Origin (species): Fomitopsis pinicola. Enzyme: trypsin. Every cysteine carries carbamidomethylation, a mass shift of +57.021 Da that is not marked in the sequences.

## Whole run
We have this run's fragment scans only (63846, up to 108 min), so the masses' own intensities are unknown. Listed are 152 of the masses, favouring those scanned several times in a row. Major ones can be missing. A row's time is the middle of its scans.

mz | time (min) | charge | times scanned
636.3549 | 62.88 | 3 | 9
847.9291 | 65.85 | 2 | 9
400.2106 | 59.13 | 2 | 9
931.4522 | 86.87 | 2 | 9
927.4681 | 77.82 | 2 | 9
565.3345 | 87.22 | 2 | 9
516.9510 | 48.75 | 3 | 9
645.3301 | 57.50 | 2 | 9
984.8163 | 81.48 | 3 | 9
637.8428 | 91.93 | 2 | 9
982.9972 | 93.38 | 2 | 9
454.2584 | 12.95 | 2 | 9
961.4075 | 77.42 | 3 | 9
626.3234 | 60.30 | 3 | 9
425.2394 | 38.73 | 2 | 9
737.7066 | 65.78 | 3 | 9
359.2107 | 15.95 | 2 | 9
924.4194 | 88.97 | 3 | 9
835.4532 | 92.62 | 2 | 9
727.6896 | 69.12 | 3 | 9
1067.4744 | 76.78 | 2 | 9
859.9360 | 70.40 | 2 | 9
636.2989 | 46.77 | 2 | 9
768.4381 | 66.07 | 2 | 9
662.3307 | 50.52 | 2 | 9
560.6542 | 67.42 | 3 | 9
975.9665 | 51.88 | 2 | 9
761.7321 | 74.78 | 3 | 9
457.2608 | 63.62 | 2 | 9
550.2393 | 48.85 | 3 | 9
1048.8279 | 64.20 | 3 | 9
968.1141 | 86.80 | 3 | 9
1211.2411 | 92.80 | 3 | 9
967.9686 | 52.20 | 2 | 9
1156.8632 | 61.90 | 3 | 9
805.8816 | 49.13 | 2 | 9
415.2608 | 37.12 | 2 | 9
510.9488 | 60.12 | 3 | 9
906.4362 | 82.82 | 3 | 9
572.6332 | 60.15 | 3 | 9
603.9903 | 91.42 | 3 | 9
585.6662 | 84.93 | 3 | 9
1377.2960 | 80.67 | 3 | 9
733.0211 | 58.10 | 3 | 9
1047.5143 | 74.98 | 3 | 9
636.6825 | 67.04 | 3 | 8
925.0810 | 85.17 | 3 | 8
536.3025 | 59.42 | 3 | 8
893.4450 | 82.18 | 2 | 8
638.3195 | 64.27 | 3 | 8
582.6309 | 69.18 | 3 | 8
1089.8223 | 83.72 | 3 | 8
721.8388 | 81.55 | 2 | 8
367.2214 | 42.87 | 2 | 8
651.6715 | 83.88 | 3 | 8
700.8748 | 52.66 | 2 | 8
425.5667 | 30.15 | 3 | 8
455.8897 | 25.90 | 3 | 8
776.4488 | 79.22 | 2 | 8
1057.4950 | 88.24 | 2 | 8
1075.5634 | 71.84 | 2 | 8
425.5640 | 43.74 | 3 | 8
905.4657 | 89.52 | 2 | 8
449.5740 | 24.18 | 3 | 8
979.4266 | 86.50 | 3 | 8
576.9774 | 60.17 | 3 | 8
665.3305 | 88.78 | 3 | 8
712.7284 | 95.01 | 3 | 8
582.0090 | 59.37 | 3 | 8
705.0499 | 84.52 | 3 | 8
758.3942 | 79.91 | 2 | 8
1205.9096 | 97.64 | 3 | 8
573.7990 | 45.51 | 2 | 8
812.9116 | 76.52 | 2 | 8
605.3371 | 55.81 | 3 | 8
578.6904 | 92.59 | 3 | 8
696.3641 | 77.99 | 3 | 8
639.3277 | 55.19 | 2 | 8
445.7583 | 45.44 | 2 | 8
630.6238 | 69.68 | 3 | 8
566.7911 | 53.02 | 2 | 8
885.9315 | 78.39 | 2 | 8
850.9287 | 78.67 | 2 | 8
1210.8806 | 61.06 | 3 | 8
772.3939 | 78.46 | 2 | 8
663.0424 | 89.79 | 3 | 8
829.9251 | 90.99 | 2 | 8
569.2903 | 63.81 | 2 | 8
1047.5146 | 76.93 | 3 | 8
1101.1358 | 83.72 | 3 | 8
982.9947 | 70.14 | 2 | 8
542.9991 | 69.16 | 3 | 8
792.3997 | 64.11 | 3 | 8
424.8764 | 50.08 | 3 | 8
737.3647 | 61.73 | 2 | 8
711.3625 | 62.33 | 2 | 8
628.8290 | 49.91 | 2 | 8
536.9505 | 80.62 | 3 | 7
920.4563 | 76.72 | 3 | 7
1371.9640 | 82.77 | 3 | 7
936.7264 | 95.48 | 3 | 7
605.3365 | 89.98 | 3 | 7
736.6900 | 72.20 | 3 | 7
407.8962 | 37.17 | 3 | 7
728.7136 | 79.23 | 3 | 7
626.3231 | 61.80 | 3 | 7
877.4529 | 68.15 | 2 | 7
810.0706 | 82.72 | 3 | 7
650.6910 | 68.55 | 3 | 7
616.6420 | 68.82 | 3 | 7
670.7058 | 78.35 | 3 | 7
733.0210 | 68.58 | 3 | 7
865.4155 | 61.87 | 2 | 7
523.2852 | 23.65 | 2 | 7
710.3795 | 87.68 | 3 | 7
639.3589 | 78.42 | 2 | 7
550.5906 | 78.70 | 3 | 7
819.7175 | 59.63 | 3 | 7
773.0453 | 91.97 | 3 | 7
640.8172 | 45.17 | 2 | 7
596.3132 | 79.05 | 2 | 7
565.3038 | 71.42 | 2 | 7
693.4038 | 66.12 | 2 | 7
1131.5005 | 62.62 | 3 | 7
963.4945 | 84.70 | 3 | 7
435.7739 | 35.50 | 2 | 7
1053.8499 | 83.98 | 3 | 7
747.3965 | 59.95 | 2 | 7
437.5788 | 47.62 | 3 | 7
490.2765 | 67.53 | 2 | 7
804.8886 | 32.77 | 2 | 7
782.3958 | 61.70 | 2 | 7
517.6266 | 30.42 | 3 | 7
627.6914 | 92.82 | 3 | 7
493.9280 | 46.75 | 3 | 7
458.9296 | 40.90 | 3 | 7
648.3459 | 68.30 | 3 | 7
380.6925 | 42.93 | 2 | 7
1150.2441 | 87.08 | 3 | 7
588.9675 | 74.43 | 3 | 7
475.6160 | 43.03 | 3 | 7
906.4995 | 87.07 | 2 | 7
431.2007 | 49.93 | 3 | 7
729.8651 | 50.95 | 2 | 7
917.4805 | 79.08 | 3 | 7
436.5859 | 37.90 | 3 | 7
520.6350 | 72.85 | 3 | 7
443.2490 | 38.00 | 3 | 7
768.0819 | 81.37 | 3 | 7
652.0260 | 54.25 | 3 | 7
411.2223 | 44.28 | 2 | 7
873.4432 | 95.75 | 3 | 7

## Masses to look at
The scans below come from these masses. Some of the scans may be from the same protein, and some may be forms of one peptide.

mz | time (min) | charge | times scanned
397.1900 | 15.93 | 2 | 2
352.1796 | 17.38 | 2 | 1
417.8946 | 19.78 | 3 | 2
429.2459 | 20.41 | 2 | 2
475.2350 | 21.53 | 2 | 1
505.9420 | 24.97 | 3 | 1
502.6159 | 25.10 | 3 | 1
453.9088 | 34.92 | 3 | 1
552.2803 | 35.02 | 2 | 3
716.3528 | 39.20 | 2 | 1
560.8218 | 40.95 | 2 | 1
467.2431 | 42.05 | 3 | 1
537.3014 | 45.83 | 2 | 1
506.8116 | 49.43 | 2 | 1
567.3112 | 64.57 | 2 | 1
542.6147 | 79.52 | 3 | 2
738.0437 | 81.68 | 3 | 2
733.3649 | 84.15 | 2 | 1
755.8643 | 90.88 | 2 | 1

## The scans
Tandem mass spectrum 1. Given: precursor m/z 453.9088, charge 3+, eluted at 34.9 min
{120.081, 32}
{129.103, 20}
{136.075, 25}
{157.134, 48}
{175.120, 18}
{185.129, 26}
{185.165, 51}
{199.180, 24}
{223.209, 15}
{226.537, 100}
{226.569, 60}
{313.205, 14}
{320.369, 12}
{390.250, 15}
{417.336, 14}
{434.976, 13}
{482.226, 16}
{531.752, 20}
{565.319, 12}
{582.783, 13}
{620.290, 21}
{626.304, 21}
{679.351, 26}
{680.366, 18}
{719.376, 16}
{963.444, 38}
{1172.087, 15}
Identified fragments:
390.250  y3+ +SRK
620.290  y5+ +DD
719.376  y6+ +V
963.444  y8+ +DE
482.226  y8++
531.752  y9++ +V
185.129  b2+ +AL
129.103  y1-H2O+
157.134  a2+
680.366  prec++
Best match: ALIVDEVDDSRK, firm, 99%
Source protein: Phosphoribosyltransferase domain-containing protein (FOMPIDRAFT_1023647, S8FR21, Fomitopsis schrenkii)

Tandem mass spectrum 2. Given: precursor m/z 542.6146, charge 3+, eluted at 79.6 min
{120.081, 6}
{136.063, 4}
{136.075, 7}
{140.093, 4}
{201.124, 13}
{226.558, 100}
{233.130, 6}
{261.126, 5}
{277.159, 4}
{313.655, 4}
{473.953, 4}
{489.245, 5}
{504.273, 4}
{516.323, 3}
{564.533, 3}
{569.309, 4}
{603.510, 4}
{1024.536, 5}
Identified fragments:
489.245  y4+
313.655  y5++ +H
1024.536  y9+
504.273  y13+++
569.309  b10++
201.124  a2+
136.075  Imm-Y
Best match: DLPYLDAVIHEGQR, tentative, 60%
Source protein: Cytochrome P450 (FOMPIDRAFT_1054988, S8EY90, Fomitopsis schrenkii), if the peptide is right

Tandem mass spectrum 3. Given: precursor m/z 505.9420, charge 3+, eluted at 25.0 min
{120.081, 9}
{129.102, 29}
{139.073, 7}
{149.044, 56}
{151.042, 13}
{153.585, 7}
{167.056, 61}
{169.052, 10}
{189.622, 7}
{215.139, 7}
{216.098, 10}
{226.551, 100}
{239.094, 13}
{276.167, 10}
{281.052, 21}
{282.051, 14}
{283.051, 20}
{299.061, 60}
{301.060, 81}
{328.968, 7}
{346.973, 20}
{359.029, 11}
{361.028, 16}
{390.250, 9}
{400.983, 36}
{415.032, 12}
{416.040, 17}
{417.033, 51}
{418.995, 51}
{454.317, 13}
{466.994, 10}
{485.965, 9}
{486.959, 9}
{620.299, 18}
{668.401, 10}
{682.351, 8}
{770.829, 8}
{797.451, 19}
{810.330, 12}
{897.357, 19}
Identified fragments:
390.250  y3+ +SRK
620.299  y5+ +DD
454.317  b4+
668.401  b6+ +VD
797.451  b7+ +E
129.102  y1-H2O+
Best match: RALIVDEVDDSRK, good, 90%
Source protein: Phosphoribosyltransferase domain-containing protein (FOMPIDRAFT_1023647, S8FR21, Fomitopsis schrenkii)

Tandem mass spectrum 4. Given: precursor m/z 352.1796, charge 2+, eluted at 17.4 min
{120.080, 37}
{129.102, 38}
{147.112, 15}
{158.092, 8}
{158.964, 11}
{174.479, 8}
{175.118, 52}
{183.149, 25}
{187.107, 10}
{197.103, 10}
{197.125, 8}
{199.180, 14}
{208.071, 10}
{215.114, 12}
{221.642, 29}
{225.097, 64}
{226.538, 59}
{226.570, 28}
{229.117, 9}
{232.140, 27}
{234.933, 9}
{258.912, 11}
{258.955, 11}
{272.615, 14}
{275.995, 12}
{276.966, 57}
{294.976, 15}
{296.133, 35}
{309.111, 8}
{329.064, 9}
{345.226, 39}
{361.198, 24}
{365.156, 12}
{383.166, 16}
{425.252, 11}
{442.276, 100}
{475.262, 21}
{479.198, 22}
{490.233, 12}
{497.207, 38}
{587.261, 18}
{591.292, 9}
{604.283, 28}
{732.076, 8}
Identified fragments: no ion series assigned
Best match: none found

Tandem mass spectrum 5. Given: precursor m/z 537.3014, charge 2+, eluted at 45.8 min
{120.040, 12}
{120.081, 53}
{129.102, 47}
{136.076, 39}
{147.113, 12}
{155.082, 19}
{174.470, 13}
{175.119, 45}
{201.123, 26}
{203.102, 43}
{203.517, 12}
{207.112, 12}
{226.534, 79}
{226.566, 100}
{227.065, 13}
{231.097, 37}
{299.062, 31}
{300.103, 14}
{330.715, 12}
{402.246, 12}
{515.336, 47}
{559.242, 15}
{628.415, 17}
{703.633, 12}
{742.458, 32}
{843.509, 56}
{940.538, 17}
Identified fragments:
175.119  y1+ +R
402.246  y3+ +NL
515.336  y4+ +I
628.415  y5+ +L
742.458  y6+ +N
843.509  y7+ +T
231.097  b2+ +TE
203.102  a2+
Best match: TETNLINLR, firm, 99%
Source protein: MIF4G-domain-containing protein (DAEQUDRAFT_668165, A0A165R2M3, Daedalea quercina)

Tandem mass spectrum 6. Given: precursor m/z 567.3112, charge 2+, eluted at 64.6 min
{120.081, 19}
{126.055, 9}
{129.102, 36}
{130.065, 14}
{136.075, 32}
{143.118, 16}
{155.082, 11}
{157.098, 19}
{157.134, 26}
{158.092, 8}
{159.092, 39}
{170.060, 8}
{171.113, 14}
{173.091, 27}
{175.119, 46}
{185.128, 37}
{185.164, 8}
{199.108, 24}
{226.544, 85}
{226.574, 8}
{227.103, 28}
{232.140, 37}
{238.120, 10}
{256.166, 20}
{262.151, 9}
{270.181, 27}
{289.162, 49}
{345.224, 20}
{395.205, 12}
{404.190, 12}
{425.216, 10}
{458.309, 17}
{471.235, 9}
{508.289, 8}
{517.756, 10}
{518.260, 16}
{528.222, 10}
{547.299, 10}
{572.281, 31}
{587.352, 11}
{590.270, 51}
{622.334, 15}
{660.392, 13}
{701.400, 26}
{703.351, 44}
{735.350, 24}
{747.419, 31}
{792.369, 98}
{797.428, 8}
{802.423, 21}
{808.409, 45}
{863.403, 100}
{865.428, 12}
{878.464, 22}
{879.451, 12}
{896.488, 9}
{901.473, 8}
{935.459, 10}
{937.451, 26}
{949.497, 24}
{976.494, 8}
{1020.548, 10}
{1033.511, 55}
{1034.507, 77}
Identified fragments:
175.119  y1+ +R
345.224  y3+ +VA
547.299  y5+ +MA
660.392  y6+ +I
747.419  y7+ +S
878.464  y8+ +M
949.497  y9+ +A
1020.548  y10+ +A
185.128  b2+ +LA
256.166  b3+ +A
158.092  y1-NH3+
157.134  a2+
Best match: LAAMSIMAVAR, firm, 99%
Source protein: Cytochrome P450 (FOMPIDRAFT_1054988, S8EY90, Fomitopsis schrenkii)
Probable second peptide in the scan: VGLAGYFYSR (2+, m/z 566.79): b2+ 157.098, y2+ 262.151, b3+ 270.181, y3+ 425.216, y4+ 572.281, y5+ 735.350, y6+ 792.369, y7+ 863.403, y8+ 976.494, y9+ 1033.511

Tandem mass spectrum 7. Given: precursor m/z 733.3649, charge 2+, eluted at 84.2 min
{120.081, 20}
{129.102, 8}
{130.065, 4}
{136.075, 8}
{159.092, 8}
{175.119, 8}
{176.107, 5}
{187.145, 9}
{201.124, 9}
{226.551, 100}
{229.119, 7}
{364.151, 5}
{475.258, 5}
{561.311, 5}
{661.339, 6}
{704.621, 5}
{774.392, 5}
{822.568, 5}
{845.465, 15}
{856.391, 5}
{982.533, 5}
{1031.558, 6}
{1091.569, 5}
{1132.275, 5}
Identified fragments:
175.119  y1+ +R
475.258  y4+ +SVN
661.339  y5+ +W
845.465  y7+ +IA
1031.558  y8+ +W
364.151  b3+ +FTD
120.081  Imm-F
159.092  Imm-W
Best match: FTDAWIAWSVNR, firm, 99%
Source protein: Cytochrome P450 (FOMPIDRAFT_1054988, S8EY90, Fomitopsis schrenkii)

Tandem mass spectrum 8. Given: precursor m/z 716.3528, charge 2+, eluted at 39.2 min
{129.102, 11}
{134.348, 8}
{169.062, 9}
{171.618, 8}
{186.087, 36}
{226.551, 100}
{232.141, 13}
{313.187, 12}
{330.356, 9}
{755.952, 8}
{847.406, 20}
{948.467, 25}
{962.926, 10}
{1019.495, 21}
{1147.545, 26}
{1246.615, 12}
Identified fragments:
232.141  y2+ +GR
847.406  y7+
948.467  y8+ +T
1019.495  y9+ +A
1147.545  y11+ +GA
1246.615  y12+ +V
186.087  b2+ +GQ
169.062  b2-NH3+
Best match: GQVGAATWSVQDGR, good, 90%
Source protein: Cytochrome P450 (FOMPIDRAFT_1054988, S8EY90, Fomitopsis schrenkii)

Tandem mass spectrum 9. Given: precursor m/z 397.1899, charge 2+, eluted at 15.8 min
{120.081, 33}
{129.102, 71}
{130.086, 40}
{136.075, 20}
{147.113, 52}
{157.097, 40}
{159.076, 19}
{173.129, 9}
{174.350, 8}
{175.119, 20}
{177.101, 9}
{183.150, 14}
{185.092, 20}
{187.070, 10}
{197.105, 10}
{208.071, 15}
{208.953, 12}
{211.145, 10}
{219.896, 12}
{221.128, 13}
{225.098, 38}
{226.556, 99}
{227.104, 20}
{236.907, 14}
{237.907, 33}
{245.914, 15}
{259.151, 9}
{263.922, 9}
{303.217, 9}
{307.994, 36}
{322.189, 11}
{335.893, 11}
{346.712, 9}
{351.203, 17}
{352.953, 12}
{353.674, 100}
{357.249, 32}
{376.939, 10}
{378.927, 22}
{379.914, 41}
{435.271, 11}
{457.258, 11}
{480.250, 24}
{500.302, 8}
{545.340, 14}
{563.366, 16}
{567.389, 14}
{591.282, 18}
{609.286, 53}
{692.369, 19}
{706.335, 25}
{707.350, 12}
Identified fragments:
147.113  y1+ +K
351.203  y3+ +GF
480.250  y4+ +E
609.286  y5+ +E
706.335  y6+ +P
353.674  y6++
185.092  b2+ +SP
129.102  y1-H2O+
130.086  y1-NH3+
591.282  y5-H2O+
157.097  a2+
120.081  Imm-F
Best match: SPEEGFK, good, 95%
Source protein: Cytochrome P450 (FOMPIDRAFT_1054988, S8EY90, Fomitopsis schrenkii)

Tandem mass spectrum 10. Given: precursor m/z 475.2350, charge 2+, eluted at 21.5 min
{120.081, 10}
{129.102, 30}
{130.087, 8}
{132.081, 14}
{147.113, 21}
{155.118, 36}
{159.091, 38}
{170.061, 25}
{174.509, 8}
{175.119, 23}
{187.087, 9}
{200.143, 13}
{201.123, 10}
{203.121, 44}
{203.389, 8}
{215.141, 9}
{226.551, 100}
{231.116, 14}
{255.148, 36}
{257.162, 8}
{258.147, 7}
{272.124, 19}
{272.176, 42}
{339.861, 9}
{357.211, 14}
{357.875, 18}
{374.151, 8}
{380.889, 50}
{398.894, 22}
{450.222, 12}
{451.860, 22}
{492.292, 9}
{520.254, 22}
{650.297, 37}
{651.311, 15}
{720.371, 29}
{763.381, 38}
Identified fragments:
147.113  y1+ +K
450.222  y4+ +SSE
650.297  y6+ +EA
763.381  y7+ +I
129.102  y1-H2O+
130.087  y1-NH3+
258.147  y2-H2O+
272.176  a2+
159.091  Imm-W
Best match: WIEASSEK, firm, 98%
Source protein: Cytochrome P450 (FOMPIDRAFT_1054988, S8EY90, Fomitopsis schrenkii)

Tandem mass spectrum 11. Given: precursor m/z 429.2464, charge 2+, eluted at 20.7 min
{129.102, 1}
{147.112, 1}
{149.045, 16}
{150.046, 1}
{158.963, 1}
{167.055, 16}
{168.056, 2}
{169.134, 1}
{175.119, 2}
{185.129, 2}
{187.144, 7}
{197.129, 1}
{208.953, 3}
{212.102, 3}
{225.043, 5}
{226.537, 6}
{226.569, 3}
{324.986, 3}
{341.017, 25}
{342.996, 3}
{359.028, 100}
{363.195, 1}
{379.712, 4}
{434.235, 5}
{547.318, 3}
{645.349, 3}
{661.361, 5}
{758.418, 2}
Identified fragments:
175.119  y1+ +R
363.195  y3+ +ST
434.235  y4+ +A
547.318  y5+ +I
661.361  y6+ +N
758.418  y7+ +P
379.712  y7++
197.129  b2+ +VP
169.134  a2+
Best match: VPNIASTR, good, 90%
Source protein: Cytochrome P450 (FOMPIDRAFT_1054988, S8EY90, Fomitopsis schrenkii)

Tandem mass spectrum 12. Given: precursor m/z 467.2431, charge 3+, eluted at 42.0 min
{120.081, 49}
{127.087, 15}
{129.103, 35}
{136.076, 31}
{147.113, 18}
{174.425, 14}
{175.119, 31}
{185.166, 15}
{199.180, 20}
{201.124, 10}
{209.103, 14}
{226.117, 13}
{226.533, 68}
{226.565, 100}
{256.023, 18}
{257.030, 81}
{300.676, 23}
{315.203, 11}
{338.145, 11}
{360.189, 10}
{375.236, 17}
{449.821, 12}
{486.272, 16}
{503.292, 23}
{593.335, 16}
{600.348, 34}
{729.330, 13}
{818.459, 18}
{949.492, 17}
Identified fragments:
175.119  y1+ +R
375.236  y3+ +SI
503.292  y4+ +Q
600.348  y5+ +P
300.676  y5++
818.459  y7+ +FA
949.492  y8+ +M
226.117  b4++
729.330  b6+ +MF
486.272  y4-NH3+
338.145  int(EAH)
120.081  Imm-F
Best match: IEAHMFAPQSIR, firm, 98%
Source protein: Cytochrome P450 (FOMPIDRAFT_1054988, S8EY90, Fomitopsis schrenkii)

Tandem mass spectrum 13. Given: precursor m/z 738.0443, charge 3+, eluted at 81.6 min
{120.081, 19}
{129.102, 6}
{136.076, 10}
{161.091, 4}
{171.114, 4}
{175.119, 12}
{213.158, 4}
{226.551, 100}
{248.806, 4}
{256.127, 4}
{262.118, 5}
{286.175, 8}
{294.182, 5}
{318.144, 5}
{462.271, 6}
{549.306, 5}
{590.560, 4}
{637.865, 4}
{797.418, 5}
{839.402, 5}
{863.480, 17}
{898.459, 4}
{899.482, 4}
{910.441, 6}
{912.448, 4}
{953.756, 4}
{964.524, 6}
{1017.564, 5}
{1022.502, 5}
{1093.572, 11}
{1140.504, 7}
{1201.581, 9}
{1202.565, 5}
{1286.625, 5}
Identified fragments:
294.182  y2+ +FK
462.271  y4+ +PA
549.306  y5+ +S
797.418  y7+ +TF
898.459  y8+ +T
171.114  b2+ +LG
1201.581  b11+
129.102  y1-H2O+
912.448  y16-H2O++
120.081  Imm-F
Best match: LGSLDLRDDSELTTFSPAFK, good, 90%
Source protein: Vacuolar protein sorting-associated protein 13 (FOMPIDRAFT_1113832, S8FSZ5, Fomitopsis schrenkii)

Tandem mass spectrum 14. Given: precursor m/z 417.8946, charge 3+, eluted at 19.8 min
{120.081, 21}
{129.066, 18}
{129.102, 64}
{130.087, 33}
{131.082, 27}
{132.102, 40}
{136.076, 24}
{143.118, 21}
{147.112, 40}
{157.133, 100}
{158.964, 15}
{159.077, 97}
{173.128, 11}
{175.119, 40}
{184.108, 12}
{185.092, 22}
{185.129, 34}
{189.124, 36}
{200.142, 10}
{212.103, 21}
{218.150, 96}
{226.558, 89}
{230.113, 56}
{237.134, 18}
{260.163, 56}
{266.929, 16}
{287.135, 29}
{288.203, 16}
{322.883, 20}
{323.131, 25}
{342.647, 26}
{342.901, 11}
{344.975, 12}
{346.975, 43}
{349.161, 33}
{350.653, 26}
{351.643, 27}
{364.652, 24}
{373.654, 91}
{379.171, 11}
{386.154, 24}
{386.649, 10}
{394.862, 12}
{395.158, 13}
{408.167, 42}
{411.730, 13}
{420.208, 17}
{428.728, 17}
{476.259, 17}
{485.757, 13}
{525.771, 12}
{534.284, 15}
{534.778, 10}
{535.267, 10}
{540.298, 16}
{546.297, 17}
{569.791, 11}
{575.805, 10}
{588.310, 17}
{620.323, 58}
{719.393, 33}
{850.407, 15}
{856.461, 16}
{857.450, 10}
Identified fragments:
147.112  y1+ +K
218.150  y2+ +A
420.208  y4+ +SD
620.323  y6+ +SI
856.461  y8+ +HV
428.728  y8++
485.757  y9++ +N
534.284  y10++ +P
569.791  y11++ +A
185.129  b2+ +IA
719.393  b7+
129.102  y1-H2O+
130.087  y1-NH3+
525.771  y10-NH3++
157.133  a2+
349.161  int(PNH)
Best match: IAPNHVSISDAK, firm, 99%
Source protein: Cytochrome P450 (FOMPIDRAFT_1054988, S8EY90, Fomitopsis schrenkii)

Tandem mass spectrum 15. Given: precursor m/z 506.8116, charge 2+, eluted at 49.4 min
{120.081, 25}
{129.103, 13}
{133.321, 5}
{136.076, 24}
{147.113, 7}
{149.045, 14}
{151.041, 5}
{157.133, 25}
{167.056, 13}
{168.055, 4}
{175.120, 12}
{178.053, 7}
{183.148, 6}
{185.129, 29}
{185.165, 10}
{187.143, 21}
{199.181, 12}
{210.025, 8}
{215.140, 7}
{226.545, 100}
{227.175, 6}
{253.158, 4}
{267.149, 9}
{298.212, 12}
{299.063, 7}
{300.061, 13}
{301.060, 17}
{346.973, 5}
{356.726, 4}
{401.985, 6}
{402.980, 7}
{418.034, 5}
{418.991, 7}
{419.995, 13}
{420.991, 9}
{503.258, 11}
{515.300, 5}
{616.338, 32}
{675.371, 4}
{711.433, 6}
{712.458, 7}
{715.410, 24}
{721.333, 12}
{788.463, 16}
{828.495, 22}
Identified fragments:
175.120  y1+ +R
503.258  y4+ +EQA
616.338  y5+ +I
715.410  y6+ +V
828.495  y7+ +L
185.129  b2+ +AL
298.212  b3+ +L
157.133  a2+
Best match: ALLVIEQAR, firm, 99%
Source protein: Uncharacterized protein (FOMPIDRAFT_1164916, S8E5Y8, Fomitopsis schrenkii)

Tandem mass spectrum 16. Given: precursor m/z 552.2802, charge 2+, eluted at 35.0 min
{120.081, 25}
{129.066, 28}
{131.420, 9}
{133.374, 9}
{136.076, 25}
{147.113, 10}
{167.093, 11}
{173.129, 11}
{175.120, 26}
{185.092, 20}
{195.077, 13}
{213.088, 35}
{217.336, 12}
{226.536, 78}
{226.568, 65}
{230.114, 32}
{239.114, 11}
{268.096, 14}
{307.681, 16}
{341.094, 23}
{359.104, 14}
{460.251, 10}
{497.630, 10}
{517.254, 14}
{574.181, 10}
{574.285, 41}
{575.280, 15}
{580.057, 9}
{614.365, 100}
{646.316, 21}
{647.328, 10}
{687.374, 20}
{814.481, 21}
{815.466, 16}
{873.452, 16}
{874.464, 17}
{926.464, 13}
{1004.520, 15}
Identified fragments:
147.113  y1+ +K
574.285  y6+
687.374  y7+ +L
873.452  y8+ +W
230.114  b2+ +TQ
213.088  b2-NH3+
Best match: TQWLGPESGK isolated at M+1, firm, 99%
Source protein: Phosphoribosyltransferase domain-containing protein (FOMPIDRAFT_1023647, S8FR21, Fomitopsis schrenkii)

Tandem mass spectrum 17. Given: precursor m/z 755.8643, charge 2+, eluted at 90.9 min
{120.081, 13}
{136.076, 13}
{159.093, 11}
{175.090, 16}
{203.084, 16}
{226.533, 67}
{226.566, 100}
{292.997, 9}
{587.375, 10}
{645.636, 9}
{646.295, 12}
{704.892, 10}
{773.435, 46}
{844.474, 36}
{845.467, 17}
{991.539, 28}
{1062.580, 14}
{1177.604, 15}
Identified fragments:
773.435  y7+
844.474  y8+ +A
991.539  y9+ +F
1062.580  y10+ +A
1177.604  y11+ +D
203.084  b2+ +AM
175.090  a2+
120.081  Imm-F
Best match: AMMDAFAPFSIGPR, good, 90%
Source protein: Cytochrome P450 (FOMPIDRAFT_1054988, S8EY90, Fomitopsis schrenkii)

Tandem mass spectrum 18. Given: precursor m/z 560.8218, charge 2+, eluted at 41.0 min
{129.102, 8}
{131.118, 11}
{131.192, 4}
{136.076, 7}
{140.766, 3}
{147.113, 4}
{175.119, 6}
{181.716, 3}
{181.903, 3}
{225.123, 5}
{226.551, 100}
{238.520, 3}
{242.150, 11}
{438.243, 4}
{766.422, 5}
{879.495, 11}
Identified fragments:
147.113  y1+ +K
879.495  y7+
242.150  b2+ +LQ
129.102  y1-H2O+
225.123  b2-NH3+
136.076  Imm-Y
Best match: LQLTQVQYK, firm, 99%
Source protein: Vacuolar protein sorting-associated protein 13 (FOMPIDRAFT_1113832, S8FSZ5, Fomitopsis schrenkii)

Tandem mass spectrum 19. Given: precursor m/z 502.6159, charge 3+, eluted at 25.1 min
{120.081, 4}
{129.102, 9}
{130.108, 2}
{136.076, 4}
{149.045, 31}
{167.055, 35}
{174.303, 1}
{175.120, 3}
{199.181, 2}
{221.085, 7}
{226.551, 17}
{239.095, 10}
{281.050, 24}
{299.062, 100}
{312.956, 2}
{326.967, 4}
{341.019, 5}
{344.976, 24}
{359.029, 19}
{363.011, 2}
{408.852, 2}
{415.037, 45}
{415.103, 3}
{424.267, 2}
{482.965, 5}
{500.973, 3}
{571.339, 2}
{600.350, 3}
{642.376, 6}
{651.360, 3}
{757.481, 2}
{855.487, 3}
Identified fragments:
651.360  y6+
424.267  b4+
571.339  b5+ +F
642.376  b6+ +A
855.487  b8+ +VN
129.102  y1-H2O+
175.120  b3-H2O++
120.081  Imm-F
Best match: RLPGFAVNPHAAQK, good, 90%
Source protein: Cytochrome P450 (FOMPIDRAFT_1054988, S8EY90, Fomitopsis schrenkii)

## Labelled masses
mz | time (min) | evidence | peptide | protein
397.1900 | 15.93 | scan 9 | SPEEGFK | Cytochrome P450 (S8EY90)
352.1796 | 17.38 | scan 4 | unassigned | -
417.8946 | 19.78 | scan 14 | IAPNHVSISDAK | Cytochrome P450 (S8EY90)
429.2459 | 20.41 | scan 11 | VPNIASTR | Cytochrome P450 (S8EY90)
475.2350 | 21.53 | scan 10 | WIEASSEK | Cytochrome P450 (S8EY90)
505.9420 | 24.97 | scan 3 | RALIVDEVDDSRK | Phosphoribosyltransferase domain-containing protein (S8FR21)
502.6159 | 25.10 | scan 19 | RLPGFAVNPHAAQK | Cytochrome P450 (S8EY90)
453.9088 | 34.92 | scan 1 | ALIVDEVDDSRK | Phosphoribosyltransferase domain-containing protein (S8FR21)
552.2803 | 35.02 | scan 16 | TQWLGPESGK isolated at M+1 | Phosphoribosyltransferase domain-containing protein (S8FR21)
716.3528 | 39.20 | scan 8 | GQVGAATWSVQDGR | Cytochrome P450 (S8EY90)
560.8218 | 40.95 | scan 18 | LQLTQVQYK | Vacuolar protein sorting-associated protein 13 (S8FSZ5)
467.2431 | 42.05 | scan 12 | IEAHMFAPQSIR | Cytochrome P450 (S8EY90)
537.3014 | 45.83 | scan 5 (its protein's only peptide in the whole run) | TETNLINLR | MIF4G-domain-containing protein (A0A165R2M3) (rests on one peptide)
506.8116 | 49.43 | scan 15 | ALLVIEQAR | Uncharacterized protein (S8E5Y8)
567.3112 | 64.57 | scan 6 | LAAMSIMAVAR | Cytochrome P450 (S8EY90)
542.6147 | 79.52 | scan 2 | DLPYLDAVIHEGQR (uncertain) | Cytochrome P450 (S8EY90), if the peptide is right
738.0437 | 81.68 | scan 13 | LGSLDLRDDSELTTFSPAFK | Vacuolar protein sorting-associated protein 13 (S8FSZ5)
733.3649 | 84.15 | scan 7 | FTDAWIAWSVNR | Cytochrome P450 (S8EY90)
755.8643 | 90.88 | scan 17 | AMMDAFAPFSIGPR | Cytochrome P450 (S8EY90)

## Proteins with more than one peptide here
- Scans 1, 3 and 16: 3 peptides of Phosphoribosyltransferase domain-containing protein (FOMPIDRAFT_1023647, S8FR21, Fomitopsis schrenkii). These scans cover residues 88-97 and 103-115 of its 208 residues.
- Scans 6, 7, 8, 9, 10, 11, 12, 14, 17 and 19: 10 peptides of Cytochrome P450 (FOMPIDRAFT_1054988, S8EY90, Fomitopsis schrenkii). These scans cover residues 52-63, 83-94, 120-127, 138-149, 184-197, 238-244, 292-316, 476-483 and 486-499 of its 553 residues. Scan 2 may belong here too.
- Scans 13 and 18: 2 peptides of Vacuolar protein sorting-associated protein 13 (FOMPIDRAFT_1113832, S8FSZ5, Fomitopsis schrenkii). These scans cover residues 1127-1146 and 1336-1344 of its 3135 residues.